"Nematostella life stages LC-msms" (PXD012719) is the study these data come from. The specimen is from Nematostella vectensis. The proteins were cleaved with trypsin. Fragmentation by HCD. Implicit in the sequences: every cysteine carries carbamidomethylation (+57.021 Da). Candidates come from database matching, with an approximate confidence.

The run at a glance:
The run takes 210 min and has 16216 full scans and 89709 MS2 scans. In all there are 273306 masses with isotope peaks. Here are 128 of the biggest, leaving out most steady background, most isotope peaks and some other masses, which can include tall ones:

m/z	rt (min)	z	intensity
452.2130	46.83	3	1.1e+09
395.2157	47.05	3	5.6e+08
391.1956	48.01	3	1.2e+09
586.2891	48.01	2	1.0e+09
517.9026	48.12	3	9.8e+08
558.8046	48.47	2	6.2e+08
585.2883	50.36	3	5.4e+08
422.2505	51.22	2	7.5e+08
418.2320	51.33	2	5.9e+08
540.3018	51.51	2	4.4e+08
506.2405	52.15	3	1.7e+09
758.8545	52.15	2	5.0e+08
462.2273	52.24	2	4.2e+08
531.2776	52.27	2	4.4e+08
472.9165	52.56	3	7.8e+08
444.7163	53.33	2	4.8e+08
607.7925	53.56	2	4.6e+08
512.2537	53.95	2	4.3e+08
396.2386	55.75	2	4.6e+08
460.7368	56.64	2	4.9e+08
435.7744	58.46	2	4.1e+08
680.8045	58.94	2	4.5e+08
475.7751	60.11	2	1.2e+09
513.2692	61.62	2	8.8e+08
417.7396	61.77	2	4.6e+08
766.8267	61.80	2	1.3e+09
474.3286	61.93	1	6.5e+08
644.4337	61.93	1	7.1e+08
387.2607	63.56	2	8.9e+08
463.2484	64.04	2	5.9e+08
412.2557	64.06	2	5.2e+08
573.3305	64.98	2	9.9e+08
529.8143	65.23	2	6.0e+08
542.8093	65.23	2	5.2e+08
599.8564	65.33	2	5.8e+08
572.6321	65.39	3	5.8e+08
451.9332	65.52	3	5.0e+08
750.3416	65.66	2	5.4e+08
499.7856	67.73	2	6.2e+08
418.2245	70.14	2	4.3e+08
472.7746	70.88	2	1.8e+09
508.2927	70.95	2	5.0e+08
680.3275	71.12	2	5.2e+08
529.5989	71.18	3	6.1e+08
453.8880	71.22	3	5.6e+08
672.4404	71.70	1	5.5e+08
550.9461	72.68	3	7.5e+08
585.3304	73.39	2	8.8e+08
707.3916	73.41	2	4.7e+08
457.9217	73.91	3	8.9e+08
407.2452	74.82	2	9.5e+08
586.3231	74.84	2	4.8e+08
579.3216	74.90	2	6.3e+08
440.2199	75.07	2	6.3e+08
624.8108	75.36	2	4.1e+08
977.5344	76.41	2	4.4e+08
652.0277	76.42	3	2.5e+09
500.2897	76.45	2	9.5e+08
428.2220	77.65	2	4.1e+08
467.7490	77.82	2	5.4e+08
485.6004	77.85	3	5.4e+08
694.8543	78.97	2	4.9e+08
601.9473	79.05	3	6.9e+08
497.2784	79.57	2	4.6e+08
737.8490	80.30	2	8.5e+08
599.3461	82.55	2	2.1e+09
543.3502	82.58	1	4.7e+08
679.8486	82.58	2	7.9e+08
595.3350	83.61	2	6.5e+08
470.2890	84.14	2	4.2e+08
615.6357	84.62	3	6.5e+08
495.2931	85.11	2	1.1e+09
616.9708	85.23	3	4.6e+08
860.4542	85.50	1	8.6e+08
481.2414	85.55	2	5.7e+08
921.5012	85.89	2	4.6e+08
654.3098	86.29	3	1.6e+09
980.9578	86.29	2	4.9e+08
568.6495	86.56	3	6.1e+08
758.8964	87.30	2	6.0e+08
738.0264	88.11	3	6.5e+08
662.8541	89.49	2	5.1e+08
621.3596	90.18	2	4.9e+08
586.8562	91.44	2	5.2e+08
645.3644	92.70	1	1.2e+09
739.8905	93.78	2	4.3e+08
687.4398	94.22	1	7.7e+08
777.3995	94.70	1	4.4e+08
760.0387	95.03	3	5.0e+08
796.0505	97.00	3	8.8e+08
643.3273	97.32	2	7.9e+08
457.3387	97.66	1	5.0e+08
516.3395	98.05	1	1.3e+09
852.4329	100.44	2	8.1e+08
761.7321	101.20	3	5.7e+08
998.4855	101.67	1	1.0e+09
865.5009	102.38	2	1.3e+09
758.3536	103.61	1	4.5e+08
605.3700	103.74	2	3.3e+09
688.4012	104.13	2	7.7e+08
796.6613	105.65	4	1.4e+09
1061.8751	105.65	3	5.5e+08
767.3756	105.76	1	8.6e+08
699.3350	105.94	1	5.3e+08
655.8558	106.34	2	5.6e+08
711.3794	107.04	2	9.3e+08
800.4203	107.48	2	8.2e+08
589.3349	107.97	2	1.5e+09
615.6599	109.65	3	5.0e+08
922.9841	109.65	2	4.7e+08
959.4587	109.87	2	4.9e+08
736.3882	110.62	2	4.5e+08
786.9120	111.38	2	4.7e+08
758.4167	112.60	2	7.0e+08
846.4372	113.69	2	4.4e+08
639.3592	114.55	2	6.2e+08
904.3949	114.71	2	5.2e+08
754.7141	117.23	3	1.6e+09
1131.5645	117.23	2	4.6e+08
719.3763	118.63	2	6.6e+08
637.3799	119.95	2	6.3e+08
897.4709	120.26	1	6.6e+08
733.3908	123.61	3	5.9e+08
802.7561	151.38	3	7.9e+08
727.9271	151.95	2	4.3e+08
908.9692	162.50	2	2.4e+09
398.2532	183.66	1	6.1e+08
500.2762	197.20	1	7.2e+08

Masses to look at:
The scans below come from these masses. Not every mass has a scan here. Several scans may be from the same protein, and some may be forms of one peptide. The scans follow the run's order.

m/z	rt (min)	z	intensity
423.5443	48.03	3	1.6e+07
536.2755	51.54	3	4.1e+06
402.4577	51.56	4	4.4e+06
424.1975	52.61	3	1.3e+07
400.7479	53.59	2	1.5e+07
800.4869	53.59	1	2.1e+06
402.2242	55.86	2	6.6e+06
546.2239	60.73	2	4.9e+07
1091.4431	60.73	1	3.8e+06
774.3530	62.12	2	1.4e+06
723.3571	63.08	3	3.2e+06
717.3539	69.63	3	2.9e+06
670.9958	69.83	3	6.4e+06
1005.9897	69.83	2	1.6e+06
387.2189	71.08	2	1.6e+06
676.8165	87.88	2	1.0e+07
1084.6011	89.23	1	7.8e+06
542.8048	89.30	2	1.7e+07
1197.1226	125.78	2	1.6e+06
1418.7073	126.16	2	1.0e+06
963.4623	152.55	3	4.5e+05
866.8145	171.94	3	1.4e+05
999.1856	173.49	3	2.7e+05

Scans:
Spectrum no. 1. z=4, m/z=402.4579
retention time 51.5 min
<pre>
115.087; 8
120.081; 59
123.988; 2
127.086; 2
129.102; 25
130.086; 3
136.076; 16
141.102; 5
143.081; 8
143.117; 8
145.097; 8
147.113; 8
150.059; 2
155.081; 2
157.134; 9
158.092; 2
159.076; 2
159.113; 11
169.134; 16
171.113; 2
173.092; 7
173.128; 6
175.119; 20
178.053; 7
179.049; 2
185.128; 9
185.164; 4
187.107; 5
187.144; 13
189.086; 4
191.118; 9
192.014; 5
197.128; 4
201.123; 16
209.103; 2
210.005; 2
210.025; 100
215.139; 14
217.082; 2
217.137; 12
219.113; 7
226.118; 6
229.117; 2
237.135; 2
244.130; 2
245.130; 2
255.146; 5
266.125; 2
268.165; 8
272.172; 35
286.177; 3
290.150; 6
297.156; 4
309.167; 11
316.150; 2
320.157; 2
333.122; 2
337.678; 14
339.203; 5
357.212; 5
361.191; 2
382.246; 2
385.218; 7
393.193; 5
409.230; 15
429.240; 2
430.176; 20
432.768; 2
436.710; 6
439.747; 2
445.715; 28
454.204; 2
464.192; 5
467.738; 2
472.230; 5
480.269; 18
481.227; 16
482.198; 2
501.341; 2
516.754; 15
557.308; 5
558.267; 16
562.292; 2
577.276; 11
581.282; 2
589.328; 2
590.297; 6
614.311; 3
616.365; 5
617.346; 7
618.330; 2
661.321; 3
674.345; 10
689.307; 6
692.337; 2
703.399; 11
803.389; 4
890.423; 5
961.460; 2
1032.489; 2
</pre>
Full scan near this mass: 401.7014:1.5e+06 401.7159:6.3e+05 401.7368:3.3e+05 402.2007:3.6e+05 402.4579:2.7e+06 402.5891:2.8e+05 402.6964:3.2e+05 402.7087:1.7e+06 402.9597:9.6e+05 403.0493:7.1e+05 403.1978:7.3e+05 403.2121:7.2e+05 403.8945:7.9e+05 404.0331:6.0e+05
Peptide: ATIAAFAASEGHAHPR
Probability: 99%
Other possibilities: none in contention
Source protein: Protein lin-7 homolog (NEMVEDRAFT_v1g198917, A7RLN6)
Marked peaks: 120.081 imm F, 145.097 a2, 155.081 b2-H2O, 158.092 y1-NH3, 173.092 b2, 175.119 y1, 255.146 y2-NH3, 266.125 internal GHA, 268.165 b3-H2O, 272.172 y2, 286.177 b3, 290.150 internal AAF, 309.167 y5++, 337.678 y6++, 339.203 b4-H2O, 357.212 b4, 393.193 y7-H2O++, 409.230 y3, 436.710 y8-H2O++, 445.715 y8++, 472.230 y9-H2O++, 480.269 y4, 481.227 y9++, 516.754 y10++, 557.308 b6-H2O, 581.282 y11-H2O++, 661.321 y13++, 674.345 y6, 803.389 y7, 890.423 y8, 961.460 y9, 1032.489 y10

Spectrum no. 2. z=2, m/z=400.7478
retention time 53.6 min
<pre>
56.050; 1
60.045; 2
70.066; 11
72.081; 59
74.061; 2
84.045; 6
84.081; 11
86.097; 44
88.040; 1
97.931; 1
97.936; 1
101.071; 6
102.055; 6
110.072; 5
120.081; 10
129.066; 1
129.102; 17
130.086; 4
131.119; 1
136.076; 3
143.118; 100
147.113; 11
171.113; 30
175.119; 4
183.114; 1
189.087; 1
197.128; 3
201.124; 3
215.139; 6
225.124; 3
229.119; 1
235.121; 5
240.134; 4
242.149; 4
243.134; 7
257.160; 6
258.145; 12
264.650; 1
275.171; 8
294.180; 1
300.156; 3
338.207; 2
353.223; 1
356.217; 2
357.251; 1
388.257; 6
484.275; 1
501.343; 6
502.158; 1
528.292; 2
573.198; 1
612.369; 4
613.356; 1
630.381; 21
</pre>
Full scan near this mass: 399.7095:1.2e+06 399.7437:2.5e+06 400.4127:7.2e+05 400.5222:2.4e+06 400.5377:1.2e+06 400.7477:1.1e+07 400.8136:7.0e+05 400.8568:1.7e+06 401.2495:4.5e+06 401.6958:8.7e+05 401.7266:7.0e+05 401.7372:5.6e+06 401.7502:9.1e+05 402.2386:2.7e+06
Peptide: AVELLQK
Probability: 95%
Other possibilities: none in contention
Source protein: Protein lin-7 homolog (NEMVEDRAFT_v1g198917, A7RLN6)
Marked peaks: 72.081 imm V, 84.045 imm E-H2O, 84.081 imm K-NH3, 86.097 imm L/I, 101.071 imm Q, 102.055 imm E, 129.102 y1-H2O, 130.086 y1-NH3, 143.118 a2, 147.113 y1, 171.113 b2, 201.124 internal VE-CO, 215.139 internal EL-CO, 225.124 internal EL-H2O, 229.119 internal VE, 242.149 internal LQ, 243.134 internal EL, 257.160 y2-H2O, 258.145 y2-NH3, 275.171 y2, 300.156 b3, 338.207 internal ELL-H2O, 356.217 internal ELL, 388.257 y3, 484.275 internal ELLQ, 501.343 y4, 612.369 y5-H2O, 613.356 y5-NH3, 630.381 y5

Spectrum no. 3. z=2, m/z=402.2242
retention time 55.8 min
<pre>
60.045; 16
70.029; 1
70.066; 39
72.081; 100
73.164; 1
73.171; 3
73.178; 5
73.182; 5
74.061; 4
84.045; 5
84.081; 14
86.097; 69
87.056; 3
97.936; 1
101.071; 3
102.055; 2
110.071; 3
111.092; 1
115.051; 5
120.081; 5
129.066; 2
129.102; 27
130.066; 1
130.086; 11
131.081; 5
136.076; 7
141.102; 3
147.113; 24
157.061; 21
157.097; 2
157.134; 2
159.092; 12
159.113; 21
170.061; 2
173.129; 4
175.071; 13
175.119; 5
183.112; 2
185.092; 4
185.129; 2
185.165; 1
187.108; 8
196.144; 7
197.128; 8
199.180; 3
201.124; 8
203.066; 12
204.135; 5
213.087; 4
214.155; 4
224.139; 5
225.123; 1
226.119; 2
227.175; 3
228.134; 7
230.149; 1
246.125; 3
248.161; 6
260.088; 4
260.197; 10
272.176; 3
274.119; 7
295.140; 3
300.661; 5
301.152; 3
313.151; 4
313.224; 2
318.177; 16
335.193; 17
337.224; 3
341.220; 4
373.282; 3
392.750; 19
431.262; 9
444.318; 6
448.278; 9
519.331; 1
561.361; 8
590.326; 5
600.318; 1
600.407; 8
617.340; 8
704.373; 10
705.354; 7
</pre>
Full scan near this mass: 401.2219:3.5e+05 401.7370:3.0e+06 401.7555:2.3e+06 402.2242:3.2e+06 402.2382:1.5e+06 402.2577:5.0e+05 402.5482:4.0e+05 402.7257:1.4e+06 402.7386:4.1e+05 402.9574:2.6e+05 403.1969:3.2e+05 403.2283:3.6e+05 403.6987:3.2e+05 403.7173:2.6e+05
Peptide: VSWINGK
Probability: 98%
Other possibilities: none in contention
Source protein: Peptidase S1 domain-containing protein (NEMVEDRAFT_v1g105779, A7S5Y0)
Marked peaks: 60.045 imm S, 72.081 imm V, 84.081 imm K-NH3, 86.097 imm L/I, 87.056 imm N, 129.102 y1-H2O, 130.086 y1-NH3, 147.113 y1, 159.092 imm W, 159.113 a2, 187.108 b2, 204.135 y2, 228.134 internal IN, 246.125 internal SW-CO, 274.119 internal SW, 300.661 y5-NH3++, 301.152 y3-NH3, 318.177 y3, 431.262 y4, 600.318 b5, 617.340 y5, 704.373 y6

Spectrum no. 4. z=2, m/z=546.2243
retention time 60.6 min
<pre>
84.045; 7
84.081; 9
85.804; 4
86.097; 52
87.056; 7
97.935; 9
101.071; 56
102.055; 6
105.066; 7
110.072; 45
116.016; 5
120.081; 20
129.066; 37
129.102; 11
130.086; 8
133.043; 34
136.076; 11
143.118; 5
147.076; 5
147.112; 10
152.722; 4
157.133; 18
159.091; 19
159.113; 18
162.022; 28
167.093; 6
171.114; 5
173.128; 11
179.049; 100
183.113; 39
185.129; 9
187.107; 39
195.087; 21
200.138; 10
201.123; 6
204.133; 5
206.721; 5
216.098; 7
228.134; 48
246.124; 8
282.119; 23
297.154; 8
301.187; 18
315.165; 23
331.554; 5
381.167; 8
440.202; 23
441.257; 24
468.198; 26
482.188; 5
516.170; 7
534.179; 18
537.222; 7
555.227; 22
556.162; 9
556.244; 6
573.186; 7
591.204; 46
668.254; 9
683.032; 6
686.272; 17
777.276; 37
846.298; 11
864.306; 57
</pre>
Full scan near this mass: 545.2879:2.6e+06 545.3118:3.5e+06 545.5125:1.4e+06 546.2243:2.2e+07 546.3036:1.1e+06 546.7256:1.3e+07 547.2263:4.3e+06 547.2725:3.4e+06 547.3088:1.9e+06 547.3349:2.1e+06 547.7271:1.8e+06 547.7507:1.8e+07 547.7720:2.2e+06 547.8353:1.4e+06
Peptide: GAVSWGHSMC
Probability: 99%
Other possibilities: none in contention
Source protein: Peptidase S1 domain-containing protein (NEMVEDRAFT_v1g105779, A7S5Y0)
Marked peaks: 101.071 a2, 110.072 imm H, 129.066 b2, 133.043 imm C(cam), 143.118 internal AV-CO, 159.091 imm W, 159.113 internal VS-CO, 167.093 internal GH-CO, 171.114 internal AV, 179.049 y1, 187.107 internal VS, 195.087 internal GH, 200.138 a3, 228.134 b3, 282.119 internal GHS, 297.154 b4-H2O, 315.165 b4, 381.167 internal WGH, 468.198 internal SWGH, 482.188 y8++, 516.170 y4-H2O, 534.179 y4, 537.222 prec-H2O++, 573.186 y5-H2O, 591.204 y5, 777.276 y6, 846.298 y7-H2O, 864.306 y7

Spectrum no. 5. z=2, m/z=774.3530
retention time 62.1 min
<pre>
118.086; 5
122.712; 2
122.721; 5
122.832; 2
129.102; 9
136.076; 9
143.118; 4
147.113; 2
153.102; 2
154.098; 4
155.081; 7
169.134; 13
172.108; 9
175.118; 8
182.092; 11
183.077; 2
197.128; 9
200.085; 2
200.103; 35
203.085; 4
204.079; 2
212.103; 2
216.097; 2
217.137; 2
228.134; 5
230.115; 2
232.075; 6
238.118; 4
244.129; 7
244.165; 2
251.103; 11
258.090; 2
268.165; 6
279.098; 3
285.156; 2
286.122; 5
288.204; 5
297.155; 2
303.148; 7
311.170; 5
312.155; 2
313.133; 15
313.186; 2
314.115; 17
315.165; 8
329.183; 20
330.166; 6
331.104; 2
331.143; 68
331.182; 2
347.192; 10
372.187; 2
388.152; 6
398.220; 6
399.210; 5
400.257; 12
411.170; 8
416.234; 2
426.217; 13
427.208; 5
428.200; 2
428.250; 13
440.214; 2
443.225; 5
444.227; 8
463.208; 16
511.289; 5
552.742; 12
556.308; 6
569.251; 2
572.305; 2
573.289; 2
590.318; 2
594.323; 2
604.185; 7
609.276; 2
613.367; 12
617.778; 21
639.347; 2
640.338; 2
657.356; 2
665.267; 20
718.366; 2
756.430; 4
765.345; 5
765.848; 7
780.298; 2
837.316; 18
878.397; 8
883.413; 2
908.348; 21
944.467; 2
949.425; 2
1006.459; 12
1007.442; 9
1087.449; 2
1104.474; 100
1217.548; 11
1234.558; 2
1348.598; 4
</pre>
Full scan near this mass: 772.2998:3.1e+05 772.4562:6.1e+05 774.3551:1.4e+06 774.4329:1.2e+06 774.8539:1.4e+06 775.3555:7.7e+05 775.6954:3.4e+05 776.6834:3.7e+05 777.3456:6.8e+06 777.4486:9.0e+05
Peptide: QAMLPVAGDSDCQR
Probability: 99%
Other possibilities: none in contention
Source protein: Peptidase S1 domain-containing protein (NEMVEDRAFT_v1g105779, A7S5Y0)
Marked peaks: 169.134 internal PV-CO, 172.108 a2, 175.118 y1, 182.092 b2-H2O, 183.077 b2-NH3, 197.128 internal PV, 200.103 b2, 203.085 internal AM, 228.134 internal VAG, 268.165 internal PVA, 303.148 a3, 313.133 b3-H2O, 314.115 b3-NH3, 331.143 b3, 416.234 a4, 426.217 b4-H2O, 440.214 internal PVAGD, 444.227 b4, 463.208 y3, 552.742 y10++, 609.276 y11++, 665.267 y5, 765.345 prec-H2O++, 765.848 prec-H2O++ M+1, 780.298 y6, 837.316 y7, 908.348 y8, 1087.449 y10-NH3, 1104.474 y10, 1217.548 y11, 1348.598 y12

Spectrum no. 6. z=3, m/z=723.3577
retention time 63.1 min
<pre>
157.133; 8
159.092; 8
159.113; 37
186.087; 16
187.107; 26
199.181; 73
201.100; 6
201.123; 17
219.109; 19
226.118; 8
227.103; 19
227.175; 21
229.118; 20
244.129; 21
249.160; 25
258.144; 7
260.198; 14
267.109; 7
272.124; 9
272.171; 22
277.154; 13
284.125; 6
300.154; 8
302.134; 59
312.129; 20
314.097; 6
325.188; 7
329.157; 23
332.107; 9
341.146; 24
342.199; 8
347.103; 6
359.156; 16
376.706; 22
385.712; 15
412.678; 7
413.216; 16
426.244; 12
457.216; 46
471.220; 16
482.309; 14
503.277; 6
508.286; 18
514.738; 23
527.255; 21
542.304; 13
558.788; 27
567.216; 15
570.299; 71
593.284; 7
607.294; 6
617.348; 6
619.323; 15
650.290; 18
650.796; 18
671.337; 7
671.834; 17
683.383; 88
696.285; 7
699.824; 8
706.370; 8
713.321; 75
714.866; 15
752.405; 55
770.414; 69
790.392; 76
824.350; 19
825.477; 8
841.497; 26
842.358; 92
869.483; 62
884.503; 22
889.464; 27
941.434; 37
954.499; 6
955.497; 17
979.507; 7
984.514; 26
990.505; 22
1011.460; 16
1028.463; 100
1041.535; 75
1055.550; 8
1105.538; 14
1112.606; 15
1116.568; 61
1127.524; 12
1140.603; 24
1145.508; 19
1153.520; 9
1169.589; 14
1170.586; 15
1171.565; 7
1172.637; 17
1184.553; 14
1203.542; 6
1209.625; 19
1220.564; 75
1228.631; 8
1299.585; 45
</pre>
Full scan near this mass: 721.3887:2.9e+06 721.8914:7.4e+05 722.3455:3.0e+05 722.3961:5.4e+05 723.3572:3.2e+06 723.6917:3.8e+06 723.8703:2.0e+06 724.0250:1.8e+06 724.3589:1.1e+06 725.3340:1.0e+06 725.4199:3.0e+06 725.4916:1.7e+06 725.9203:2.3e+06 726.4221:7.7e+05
Peptide: RGDQLLSVN[Deamidated]GVSVEGENHEK
Probability: 99%
Other possibilities: none in contention
Source protein: Protein lin-7 homolog (NEMVEDRAFT_v1g198917, A7RLN6)
Marked peaks: 159.113 internal SV-CO, 187.107 internal SV, 199.181 internal LL-CO, 201.123 internal LS, 226.118 internal GVS-H2O, 227.175 internal LL, 229.118 internal VE, 244.129 internal GVS, 258.144 y2-H2O, 267.109 internal HE, 272.124 internal VN[Deamidated]G, 284.125 internal SVN[Deamidated]-H2O, 302.134 internal SVN[Deamidated], 312.129 b3-NH3, 329.157 b3, 342.199 b6++, 359.156 internal SVN[Deamidated]G, 376.706 b7-H2O++, 385.712 b7++, 412.678 y7-H2O++, 413.216 y3, 426.244 b8-H2O++, 457.216 b4, 471.220 y8++, 514.738 y9++, 527.255 y4, 542.304 a5, 570.299 b5, 650.290 y12++, 650.796 y12++ M+1, 683.383 b6, 696.285 y6-NH3, 699.824 y13++, 713.321 y6, 752.405 b7-H2O, 770.414 b7, 824.350 y7-H2O, 842.358 y7, 869.483 b8, 941.434 y8, 984.514 b9, 1028.463 y9, 1041.535 b10, 1112.606 a11, 1127.524 y10, 1140.603 b11, 1184.553 y11, 1209.625 b12-H2O, 1299.585 y12

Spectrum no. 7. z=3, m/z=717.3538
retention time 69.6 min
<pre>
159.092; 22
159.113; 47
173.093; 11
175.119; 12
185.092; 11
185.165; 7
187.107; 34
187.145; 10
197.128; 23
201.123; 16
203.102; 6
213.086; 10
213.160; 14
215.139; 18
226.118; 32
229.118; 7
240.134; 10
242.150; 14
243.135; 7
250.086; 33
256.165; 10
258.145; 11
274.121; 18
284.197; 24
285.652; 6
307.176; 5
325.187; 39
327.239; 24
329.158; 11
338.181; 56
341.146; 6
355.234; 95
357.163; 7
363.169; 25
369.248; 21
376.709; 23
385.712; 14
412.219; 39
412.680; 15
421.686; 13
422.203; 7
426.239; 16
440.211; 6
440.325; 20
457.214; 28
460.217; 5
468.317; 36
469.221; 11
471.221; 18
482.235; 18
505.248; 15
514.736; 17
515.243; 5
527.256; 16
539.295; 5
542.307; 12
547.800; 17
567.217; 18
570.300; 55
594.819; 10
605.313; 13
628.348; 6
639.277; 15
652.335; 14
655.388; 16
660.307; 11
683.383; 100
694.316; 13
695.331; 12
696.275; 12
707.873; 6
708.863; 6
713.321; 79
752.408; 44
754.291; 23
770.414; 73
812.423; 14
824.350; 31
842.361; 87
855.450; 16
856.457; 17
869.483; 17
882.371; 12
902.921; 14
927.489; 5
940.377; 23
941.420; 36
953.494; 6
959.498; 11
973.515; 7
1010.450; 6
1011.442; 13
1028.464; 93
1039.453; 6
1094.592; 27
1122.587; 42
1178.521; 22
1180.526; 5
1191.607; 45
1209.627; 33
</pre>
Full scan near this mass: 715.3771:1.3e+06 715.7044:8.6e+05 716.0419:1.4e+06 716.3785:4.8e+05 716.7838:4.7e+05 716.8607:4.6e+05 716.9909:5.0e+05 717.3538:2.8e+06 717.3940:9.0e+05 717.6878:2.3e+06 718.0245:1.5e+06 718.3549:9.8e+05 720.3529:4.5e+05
Compared with scan 6, the neutral mass is about 18.01 Da lighter. The peaks in common include that scan's b8, y4, y6, y7, y8, y8++, y9 and y9++. Moved by the same mass: scan 6's b11 to 1122.587.
Peptide: RGDQLLSVN[Ammonia-loss]GVSVEGENHEK
Probability: 70%
Other possibilities: none of these - 30%
Source protein: Protein lin-7 homolog (NEMVEDRAFT_v1g198917, A7RLN6), if the peptide is right
Marked peaks: 159.113 internal SV-CO, 187.107 internal SV, 201.123 internal LS, 229.118 internal VE, 242.150 internal QL, 258.145 y2-H2O, 285.652 b5++, 329.158 b3, 341.146 internal SVN[Ammonia-loss]G, 355.234 internal QLL, 357.163 y6++, 376.709 b7-H2O++, 385.712 b7++, 412.680 y7-H2O++, 421.686 y7++, 426.239 b8-H2O++, 457.214 b4, 471.221 y8++, 514.736 y9++, 527.256 y4, 542.307 a5, 570.300 b5, 605.313 b12++, 639.277 y5-NH3, 655.388 a6, 683.383 b6, 713.321 y6, 752.408 b7-H2O, 770.414 b7, 824.350 y7-H2O, 842.361 y7, 869.483 b8, 941.420 y8, 1010.450 y9-H2O, 1011.442 y9-NH3, 1028.464 y9, 1094.592 a11, 1122.587 b11, 1191.607 b12-H2O, 1209.627 b12

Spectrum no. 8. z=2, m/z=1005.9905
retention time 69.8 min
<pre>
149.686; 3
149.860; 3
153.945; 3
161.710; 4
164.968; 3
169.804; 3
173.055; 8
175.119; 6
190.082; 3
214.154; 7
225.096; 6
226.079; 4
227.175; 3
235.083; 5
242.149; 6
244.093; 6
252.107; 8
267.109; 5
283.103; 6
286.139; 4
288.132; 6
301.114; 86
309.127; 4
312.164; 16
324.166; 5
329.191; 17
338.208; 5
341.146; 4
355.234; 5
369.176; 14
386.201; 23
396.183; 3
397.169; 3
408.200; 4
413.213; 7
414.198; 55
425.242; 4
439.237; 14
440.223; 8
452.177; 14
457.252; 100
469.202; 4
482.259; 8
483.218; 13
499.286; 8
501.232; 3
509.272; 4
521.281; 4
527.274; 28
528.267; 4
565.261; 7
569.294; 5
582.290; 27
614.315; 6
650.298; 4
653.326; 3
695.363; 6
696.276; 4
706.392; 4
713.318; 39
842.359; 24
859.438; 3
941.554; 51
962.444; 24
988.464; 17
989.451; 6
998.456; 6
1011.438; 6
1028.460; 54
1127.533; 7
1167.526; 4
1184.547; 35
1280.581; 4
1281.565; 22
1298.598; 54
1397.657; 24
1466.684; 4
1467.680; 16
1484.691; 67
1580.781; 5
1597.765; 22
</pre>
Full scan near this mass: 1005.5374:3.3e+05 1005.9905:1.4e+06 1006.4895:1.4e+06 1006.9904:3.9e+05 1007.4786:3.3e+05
Relative to scan 6, this peptide measures about 157.08 Da lighter. Shared peaks include that scan's y3, y6, y7, y9, y10 and y11.
Peptide: GDQLLSVNGVSVEGENHEK
Probability: 99%
Other possibilities: none in contention
Source protein: Protein lin-7 homolog (NEMVEDRAFT_v1g198917, A7RLN6)
Marked peaks: 173.055 b2, 214.154 internal QL-CO, 227.175 internal LL, 242.149 internal QL, 244.093 internal DQ, 252.107 internal NH, 267.109 internal HE, 283.103 b3-H2O, 286.139 internal VEG, 301.114 b3, 355.234 internal QLL, 386.201 a4, 396.183 b4-H2O, 397.169 b4-NH3, 413.213 y3, 414.198 b4, 499.286 a5, 509.272 b5-H2O, 527.274 b5, 614.315 b6, 695.363 b7-H2O, 713.318 y6, 842.359 y7, 1011.438 y9-NH3, 1028.460 y9, 1127.533 y10, 1167.526 y11-NH3, 1184.547 y11, 1280.581 y12-H2O, 1281.565 y12-NH3, 1298.598 y12, 1397.657 y13, 1467.680 b15-NH3, 1484.691 y14, 1597.765 y15

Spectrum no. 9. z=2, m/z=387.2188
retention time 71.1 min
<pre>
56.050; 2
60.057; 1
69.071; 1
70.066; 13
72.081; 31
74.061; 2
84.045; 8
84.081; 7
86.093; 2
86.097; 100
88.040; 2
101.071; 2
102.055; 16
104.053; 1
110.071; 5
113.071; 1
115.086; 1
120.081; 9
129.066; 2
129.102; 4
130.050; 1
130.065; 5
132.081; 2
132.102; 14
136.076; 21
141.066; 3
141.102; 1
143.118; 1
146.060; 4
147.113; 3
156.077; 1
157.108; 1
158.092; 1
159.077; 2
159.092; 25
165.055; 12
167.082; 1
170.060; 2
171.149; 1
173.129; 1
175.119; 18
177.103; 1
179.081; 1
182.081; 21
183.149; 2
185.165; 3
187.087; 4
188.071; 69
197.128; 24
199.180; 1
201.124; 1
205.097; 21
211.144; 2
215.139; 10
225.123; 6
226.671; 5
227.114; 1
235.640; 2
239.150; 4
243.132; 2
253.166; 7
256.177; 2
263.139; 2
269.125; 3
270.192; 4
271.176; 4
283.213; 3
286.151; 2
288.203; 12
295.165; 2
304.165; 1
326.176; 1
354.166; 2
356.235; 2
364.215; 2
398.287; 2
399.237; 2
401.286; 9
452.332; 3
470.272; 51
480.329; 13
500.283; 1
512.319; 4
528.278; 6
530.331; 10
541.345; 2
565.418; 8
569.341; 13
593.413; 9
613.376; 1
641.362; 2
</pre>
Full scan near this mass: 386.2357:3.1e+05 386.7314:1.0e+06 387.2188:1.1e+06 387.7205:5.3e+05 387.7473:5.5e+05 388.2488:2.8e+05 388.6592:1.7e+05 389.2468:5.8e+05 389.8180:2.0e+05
Peptide: unknown

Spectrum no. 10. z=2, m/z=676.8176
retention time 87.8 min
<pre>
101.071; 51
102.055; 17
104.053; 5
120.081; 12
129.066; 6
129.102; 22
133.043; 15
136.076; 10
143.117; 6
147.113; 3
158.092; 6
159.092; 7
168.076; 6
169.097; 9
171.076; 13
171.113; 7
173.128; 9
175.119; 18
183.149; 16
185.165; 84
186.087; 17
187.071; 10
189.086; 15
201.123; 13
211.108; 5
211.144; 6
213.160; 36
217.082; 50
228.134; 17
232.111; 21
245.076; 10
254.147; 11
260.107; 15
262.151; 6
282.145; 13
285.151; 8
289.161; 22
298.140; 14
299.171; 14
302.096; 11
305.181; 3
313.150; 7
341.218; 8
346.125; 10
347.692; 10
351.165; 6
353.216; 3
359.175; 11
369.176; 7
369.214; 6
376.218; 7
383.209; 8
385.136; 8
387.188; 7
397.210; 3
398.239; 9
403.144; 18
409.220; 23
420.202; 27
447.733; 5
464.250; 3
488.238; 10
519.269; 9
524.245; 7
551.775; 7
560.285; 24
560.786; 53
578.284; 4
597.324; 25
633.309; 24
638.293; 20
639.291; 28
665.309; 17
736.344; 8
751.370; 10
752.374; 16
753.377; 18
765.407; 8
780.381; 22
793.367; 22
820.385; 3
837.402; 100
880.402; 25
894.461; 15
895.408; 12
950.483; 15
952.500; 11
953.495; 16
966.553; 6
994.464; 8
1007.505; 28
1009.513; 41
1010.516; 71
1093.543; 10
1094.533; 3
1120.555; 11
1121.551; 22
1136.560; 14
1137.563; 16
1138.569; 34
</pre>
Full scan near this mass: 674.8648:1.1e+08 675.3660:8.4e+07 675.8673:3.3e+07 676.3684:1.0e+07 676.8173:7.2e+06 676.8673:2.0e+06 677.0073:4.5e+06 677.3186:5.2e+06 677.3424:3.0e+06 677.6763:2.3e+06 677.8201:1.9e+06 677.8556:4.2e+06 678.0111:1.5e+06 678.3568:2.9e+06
Peptide: TDEGLGFNVMGGR
Probability: 99%
Other possibilities: none in contention
Source protein: Protein lin-7 homolog (NEMVEDRAFT_v1g198917, A7RLN6)
Marked peaks: 102.055 imm E, 104.053 imm M, 120.081 imm F, 158.092 y1-NH3, 175.119 y1, 189.086 a2, 217.082 b2, 228.134 internal GLG, 289.161 y3, 302.096 internal DEG, 346.125 b3, 385.136 b4-H2O, 403.144 b4, 420.202 y4, 519.269 y5, 633.309 y6, 780.381 y7, 820.385 y8-NH3, 837.402 y8, 950.483 y9, 1007.505 y10, 1136.560 y11, 1137.563 y11 M+1
Likely interfering peptide: GVPISALDPAEVSGASSDASAK, charge 3, m/z 677.01; its peaks: 147.113 y1, 254.147 b3, 305.181 y3, 376.218 y4, 665.309 y7, 736.344 y8, 793.367 y9, 880.402 y10

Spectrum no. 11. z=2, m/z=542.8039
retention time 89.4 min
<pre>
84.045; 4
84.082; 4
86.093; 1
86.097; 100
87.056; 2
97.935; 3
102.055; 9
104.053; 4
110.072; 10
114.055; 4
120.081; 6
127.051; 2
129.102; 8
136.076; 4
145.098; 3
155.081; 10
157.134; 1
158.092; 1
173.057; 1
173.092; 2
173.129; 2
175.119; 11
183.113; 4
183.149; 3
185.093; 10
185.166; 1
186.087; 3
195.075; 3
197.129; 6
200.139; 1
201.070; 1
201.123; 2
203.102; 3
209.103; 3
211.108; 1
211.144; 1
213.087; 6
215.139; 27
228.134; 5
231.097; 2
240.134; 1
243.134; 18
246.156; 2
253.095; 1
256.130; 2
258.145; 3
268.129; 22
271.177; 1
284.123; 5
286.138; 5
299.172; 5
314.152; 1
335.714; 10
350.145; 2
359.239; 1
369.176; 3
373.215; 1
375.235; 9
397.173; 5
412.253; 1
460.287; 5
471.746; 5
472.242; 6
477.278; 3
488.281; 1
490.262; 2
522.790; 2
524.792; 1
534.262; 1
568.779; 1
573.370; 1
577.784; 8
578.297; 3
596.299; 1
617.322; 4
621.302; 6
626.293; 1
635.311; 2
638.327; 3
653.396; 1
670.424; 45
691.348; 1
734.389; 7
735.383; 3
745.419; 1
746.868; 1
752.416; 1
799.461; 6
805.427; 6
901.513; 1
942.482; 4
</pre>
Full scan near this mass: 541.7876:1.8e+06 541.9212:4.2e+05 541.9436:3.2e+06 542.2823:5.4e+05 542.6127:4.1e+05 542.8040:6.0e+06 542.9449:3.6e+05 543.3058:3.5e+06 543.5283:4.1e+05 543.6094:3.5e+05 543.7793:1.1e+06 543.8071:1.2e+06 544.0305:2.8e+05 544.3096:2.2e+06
Peptide: [Acetyl]-AATEPLTLAR
Probability: 99%
Other possibilities: none in contention
Source protein: Protein lin-7 homolog (NEMVEDRAFT_v1g198917, A7RLN6)
Marked peaks: 84.045 imm E-H2O, 86.097 imm L/I, 102.055 imm E, 114.055 b1, 145.098 internal AT-CO, 155.081 internal AT-H2O, 158.092 y1-NH3, 173.092 internal AT, 175.119 y1, 183.149 internal PL-CO, 185.093 b2, 197.129 internal LT-H2O, 203.102 internal TE-CO, 211.144 internal PL, 213.087 internal TE-H2O, 215.139 internal LT, 231.097 internal TE, 246.156 y2, 258.145 a3, 268.129 b3-H2O, 286.138 b3, 335.714 y6++, 359.239 y3, 397.173 b4-H2O, 460.287 y4, 477.278 y9-H2O++, 573.370 y5, 653.396 y6-NH3, 670.424 y6, 799.461 y7

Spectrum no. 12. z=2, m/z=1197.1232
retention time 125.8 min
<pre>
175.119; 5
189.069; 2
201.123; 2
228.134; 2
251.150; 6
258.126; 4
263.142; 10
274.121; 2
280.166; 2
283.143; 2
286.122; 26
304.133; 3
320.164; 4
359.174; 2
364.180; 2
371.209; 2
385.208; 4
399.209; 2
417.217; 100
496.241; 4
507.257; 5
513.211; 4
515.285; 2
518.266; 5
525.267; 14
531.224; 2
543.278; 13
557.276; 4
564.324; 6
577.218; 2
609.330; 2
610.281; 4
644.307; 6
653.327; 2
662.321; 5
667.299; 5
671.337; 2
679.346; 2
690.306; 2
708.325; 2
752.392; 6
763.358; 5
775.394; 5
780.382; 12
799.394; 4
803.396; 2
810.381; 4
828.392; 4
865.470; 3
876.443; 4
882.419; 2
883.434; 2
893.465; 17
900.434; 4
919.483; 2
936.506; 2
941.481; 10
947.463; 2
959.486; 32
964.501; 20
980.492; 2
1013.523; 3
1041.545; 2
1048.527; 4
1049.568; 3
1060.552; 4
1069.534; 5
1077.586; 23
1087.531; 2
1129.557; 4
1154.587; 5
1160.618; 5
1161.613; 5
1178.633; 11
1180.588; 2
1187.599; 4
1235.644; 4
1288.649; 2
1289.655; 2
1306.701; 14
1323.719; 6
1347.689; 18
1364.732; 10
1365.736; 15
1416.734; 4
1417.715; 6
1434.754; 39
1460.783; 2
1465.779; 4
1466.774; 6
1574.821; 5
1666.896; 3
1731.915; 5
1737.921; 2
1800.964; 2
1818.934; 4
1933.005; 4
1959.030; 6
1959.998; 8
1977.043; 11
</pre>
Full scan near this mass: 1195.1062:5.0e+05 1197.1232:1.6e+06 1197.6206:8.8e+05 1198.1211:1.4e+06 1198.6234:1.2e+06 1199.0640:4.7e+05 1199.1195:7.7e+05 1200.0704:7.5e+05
Peptide: HLMNNGLLALTGAQPSLSGTPGML
Probability: 99%
Other possibilities: none in contention
Source protein: Dihydropteridine reductase (NEMVEDRAFT_v1g242045, A7S0R5)
Marked peaks: 189.069 internal GM, 201.123 internal SL, 251.150 b2, 263.142 y2, 286.122 internal PGM, 320.164 y3, 359.174 internal LMN, 364.180 b3-H2O, 385.208 internal PSLS, 399.209 y4-H2O, 417.217 y4, 496.241 b4, 518.266 y5, 543.278 internal PSLSGT, 557.276 y6-H2O, 609.330 b12-H2O++, 610.281 b5, 644.307 y7-H2O, 662.321 y7, 667.299 b6, 763.358 b7-NH3, 775.394 y8, 780.382 b7, 865.470 a8, 876.443 b8-NH3, 893.465 b8, 936.506 a9, 941.481 y10-H2O, 947.463 b9-NH3, 959.486 y10, 964.501 b9, 980.492 b20-NH3++, 1060.552 b10-NH3, 1069.534 y11-H2O, 1077.586 b10, 1087.531 y11, 1160.618 b11-H2O, 1161.613 b11-NH3, 1178.633 b11, 1235.644 b12, 1289.655 b13-NH3, 1306.701 b13, 1416.734 b14-H2O, 1417.715 b14-NH3, 1434.754 b14, 1731.915 b17, 1800.964 b18-H2O, 1818.934 b18, 1959.030 b20-H2O, 1959.998 b20-NH3, 1977.043 b20

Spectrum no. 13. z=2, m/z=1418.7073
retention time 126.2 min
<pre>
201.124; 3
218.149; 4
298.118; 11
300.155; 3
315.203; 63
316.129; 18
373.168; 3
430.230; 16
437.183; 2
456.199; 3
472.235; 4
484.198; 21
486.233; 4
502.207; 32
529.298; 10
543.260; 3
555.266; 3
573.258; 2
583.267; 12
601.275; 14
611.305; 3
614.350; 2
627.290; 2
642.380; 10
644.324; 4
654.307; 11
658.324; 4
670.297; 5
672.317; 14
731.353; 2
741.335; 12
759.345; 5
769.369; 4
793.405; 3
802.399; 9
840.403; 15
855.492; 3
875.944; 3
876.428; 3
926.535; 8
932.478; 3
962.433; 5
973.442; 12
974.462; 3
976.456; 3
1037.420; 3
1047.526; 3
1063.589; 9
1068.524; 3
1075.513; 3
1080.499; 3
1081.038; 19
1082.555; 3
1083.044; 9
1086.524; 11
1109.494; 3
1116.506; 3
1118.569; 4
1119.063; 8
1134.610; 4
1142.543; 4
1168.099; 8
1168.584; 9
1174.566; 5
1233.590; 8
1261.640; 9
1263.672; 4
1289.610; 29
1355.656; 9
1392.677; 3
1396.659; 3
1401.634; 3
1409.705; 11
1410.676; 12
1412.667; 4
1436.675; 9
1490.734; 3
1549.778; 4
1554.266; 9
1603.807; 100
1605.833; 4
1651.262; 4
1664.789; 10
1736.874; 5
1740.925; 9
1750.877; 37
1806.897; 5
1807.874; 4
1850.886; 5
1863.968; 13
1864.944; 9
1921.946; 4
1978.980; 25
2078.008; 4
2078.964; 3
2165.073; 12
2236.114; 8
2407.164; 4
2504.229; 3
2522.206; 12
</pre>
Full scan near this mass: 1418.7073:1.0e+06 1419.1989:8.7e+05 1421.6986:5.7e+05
Peptide: EWWVASVDLFPNEEAHANVIVDPAK
Probability: 99%
Other possibilities: none in contention
Source protein: Dihydropteridine reductase (NEMVEDRAFT_v1g242045, A7S0R5)
Marked peaks: 201.124 y2-NH3, 218.149 y2, 298.118 b2-H2O, 315.203 y3, 316.129 b2, 373.168 internal WW, 430.230 y4, 472.235 internal WWV, 484.198 b3-H2O, 502.207 b3, 529.298 y5, 583.267 b4-H2O, 601.275 b4, 642.380 y6, 654.307 b5-H2O, 672.317 b5, 731.353 a6, 741.335 b6-H2O, 759.345 b6, 793.405 y15-H2O++, 802.399 y15++, 840.403 b7-H2O, 855.492 y8, 875.944 y16++, 926.535 y9, 932.478 y17++, 973.442 b8, 1063.589 y10, 1068.524 b9-H2O, 1083.044 y20++, 1086.524 b9, 1118.569 y21++, 1119.063 y21++ M+1, 1134.610 y11, 1168.099 y22++, 1233.590 b10, 1263.672 y12, 1409.705 prec-H2O++, 1603.807 y15, 1750.877 y16, 1863.968 y17, 1978.980 y18, 2165.073 y20, 2236.114 y21, 2407.164 b21, 2522.206 b22

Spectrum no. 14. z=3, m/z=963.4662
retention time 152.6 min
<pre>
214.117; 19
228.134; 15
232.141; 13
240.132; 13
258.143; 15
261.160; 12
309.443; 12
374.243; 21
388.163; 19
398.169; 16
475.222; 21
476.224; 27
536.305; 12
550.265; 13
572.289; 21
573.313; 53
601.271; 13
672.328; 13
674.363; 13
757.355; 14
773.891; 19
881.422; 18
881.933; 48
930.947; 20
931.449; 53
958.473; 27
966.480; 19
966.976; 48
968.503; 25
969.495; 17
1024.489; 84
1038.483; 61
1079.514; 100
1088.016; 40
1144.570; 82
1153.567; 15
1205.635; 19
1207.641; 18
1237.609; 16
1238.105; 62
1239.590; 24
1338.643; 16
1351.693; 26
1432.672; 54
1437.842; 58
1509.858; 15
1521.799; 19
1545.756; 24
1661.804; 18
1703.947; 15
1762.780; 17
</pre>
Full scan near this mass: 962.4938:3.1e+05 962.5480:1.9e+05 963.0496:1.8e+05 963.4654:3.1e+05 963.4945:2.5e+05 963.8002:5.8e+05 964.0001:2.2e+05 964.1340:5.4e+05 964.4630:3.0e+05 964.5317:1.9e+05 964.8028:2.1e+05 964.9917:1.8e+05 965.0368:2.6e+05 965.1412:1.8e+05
Peptide: AAASNWLQDAVTDLGHSICGFTPMLGR
Probability: 99%
Other possibilities: none in contention
Source protein: Cation efflux protein transmembrane domain-containing protein (NEMVEDRAFT_v1g107804, A7S7N6)
Marked peaks: 214.117 b3, 232.141 y2, 388.163 internal SNW, 398.169 b5-NH3, 573.313 y5, 601.271 b6, 674.363 y6, 881.422 y16++, 930.947 y17++, 966.480 y18++, 1038.483 y9, 1079.514 y20-NH3++, 1088.016 y20++, 1144.570 y21++, 1237.609 y22++, 1432.672 y13, 1545.756 y14

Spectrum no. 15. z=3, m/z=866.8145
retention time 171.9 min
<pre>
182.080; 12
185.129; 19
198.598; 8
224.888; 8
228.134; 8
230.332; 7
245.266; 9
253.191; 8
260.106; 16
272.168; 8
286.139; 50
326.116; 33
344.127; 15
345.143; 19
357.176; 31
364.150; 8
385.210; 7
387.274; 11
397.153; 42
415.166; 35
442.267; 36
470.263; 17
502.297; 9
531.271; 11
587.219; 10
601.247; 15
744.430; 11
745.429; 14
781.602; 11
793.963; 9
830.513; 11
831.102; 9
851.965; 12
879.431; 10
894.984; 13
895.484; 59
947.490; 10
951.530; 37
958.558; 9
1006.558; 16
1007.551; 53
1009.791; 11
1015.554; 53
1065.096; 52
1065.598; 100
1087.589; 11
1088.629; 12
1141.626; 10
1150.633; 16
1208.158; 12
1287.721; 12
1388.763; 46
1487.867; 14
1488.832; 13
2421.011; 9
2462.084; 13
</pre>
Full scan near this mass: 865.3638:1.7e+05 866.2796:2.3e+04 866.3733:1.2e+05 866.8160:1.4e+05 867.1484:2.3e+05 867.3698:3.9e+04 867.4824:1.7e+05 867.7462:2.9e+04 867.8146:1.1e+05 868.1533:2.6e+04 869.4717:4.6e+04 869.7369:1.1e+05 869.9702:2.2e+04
Peptide: LADGLVQLSDVVTSLEQSIKDVIR
Probability: 99%
Other possibilities: none in contention
Source protein: HAUS augmin-like complex subunit 3 N-terminal domain-containing protein (NEMVEDRAFT_v1g84275, A7RK74)
Marked peaks: 185.129 b2, 286.139 internal DGL, 345.143 internal EQS, 357.176 b4, 385.210 internal DGLV, 387.274 y3, 442.267 a5, 470.263 b5, 502.297 y4, 744.430 y13++, 793.963 y14++, 830.513 y7, 894.984 y16++, 951.530 y17++, 958.558 y8, 1006.558 y18-H2O++, 1015.554 y18++, 1065.096 y19++, 1065.598 y19++ M+1, 1141.626 y21-NH3++, 1287.721 y11, 1388.763 y12, 1487.867 y13

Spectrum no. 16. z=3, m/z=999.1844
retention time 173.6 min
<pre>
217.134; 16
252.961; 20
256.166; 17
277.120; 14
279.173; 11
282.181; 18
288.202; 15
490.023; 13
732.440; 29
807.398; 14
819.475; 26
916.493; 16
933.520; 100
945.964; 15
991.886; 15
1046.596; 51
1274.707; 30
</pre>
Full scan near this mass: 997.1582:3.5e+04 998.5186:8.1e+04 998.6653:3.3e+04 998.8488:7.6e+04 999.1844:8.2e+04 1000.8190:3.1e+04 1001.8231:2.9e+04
Peptide: unknown

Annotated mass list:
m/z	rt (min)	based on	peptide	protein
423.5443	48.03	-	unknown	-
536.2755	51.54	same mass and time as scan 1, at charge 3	ATIAAFAASEGHAHPR	Protein lin-7 homolog (A7RLN6)
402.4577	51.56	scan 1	ATIAAFAASEGHAHPR	Protein lin-7 homolog (A7RLN6)
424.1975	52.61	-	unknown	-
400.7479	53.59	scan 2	AVELLQK	Protein lin-7 homolog (A7RLN6)
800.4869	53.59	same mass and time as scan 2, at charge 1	AVELLQK	Protein lin-7 homolog (A7RLN6)
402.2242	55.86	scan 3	VSWINGK	Peptidase S1 domain-containing protein (A7S5Y0)
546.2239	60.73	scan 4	GAVSWGHSMC	Peptidase S1 domain-containing protein (A7S5Y0)
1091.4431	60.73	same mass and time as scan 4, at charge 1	GAVSWGHSMC	Peptidase S1 domain-containing protein (A7S5Y0)
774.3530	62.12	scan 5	QAMLPVAGDSDCQR	Peptidase S1 domain-containing protein (A7S5Y0)
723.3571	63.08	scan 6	RGDQLLSVN[Deamidated]GVSVEGENHEK	Protein lin-7 homolog (A7RLN6)
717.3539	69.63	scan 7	RGDQLLSVN[Ammonia-loss]GVSVEGENHEK (uncertain)	Protein lin-7 homolog (A7RLN6), if the peptide is right
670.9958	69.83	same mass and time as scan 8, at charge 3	GDQLLSVNGVSVEGENHEK	Protein lin-7 homolog (A7RLN6)
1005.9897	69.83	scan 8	GDQLLSVNGVSVEGENHEK	Protein lin-7 homolog (A7RLN6)
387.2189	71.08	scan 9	unknown	-
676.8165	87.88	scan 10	TDEGLGFNVMGGR	Protein lin-7 homolog (A7RLN6)
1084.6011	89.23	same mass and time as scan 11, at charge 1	[Acetyl]-AATEPLTLAR	Protein lin-7 homolog (A7RLN6)
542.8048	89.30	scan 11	[Acetyl]-AATEPLTLAR	Protein lin-7 homolog (A7RLN6)
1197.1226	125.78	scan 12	HLMNNGLLALTGAQPSLSGTPGML	Dihydropteridine reductase (A7S0R5)
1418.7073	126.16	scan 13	EWWVASVDLFPNEEAHANVIVDPAK	Dihydropteridine reductase (A7S0R5)
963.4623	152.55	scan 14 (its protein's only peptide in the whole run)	AAASNWLQDAVTDLGHSICGFTPMLGR	Cation efflux protein transmembrane domain-containing protein (A7S7N6) (rests on one peptide)
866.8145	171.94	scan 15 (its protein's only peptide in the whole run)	LADGLVQLSDVVTSLEQSIKDVIR	HAUS augmin-like complex subunit 3 N-terminal domain-containing protein (A7RK74) (rests on one peptide)
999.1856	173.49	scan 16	unknown	-

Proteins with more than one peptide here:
- Scans 1, 2, 6, 8, 10 and 11: 6 peptides of Protein lin-7 homolog (NEMVEDRAFT_v1g198917, A7RLN6). These scans cover residues 2-11, 16-22, 76-91, 98-110 and 135-154 of its 193 residues. Scan 7 may belong here too.
- Scans 3, 4 and 5: 3 peptides of Peptidase S1 domain-containing protein (NEMVEDRAFT_v1g105779, A7S5Y0). These scans cover residues 145-158, 202-211 and 226-232 of its 249 residues.
- Scans 12 and 13: 2 peptides of Dihydropteridine reductase (NEMVEDRAFT_v1g242045, A7S0R5). These scans cover residues 31-55 and 122-145 of its 244 residues.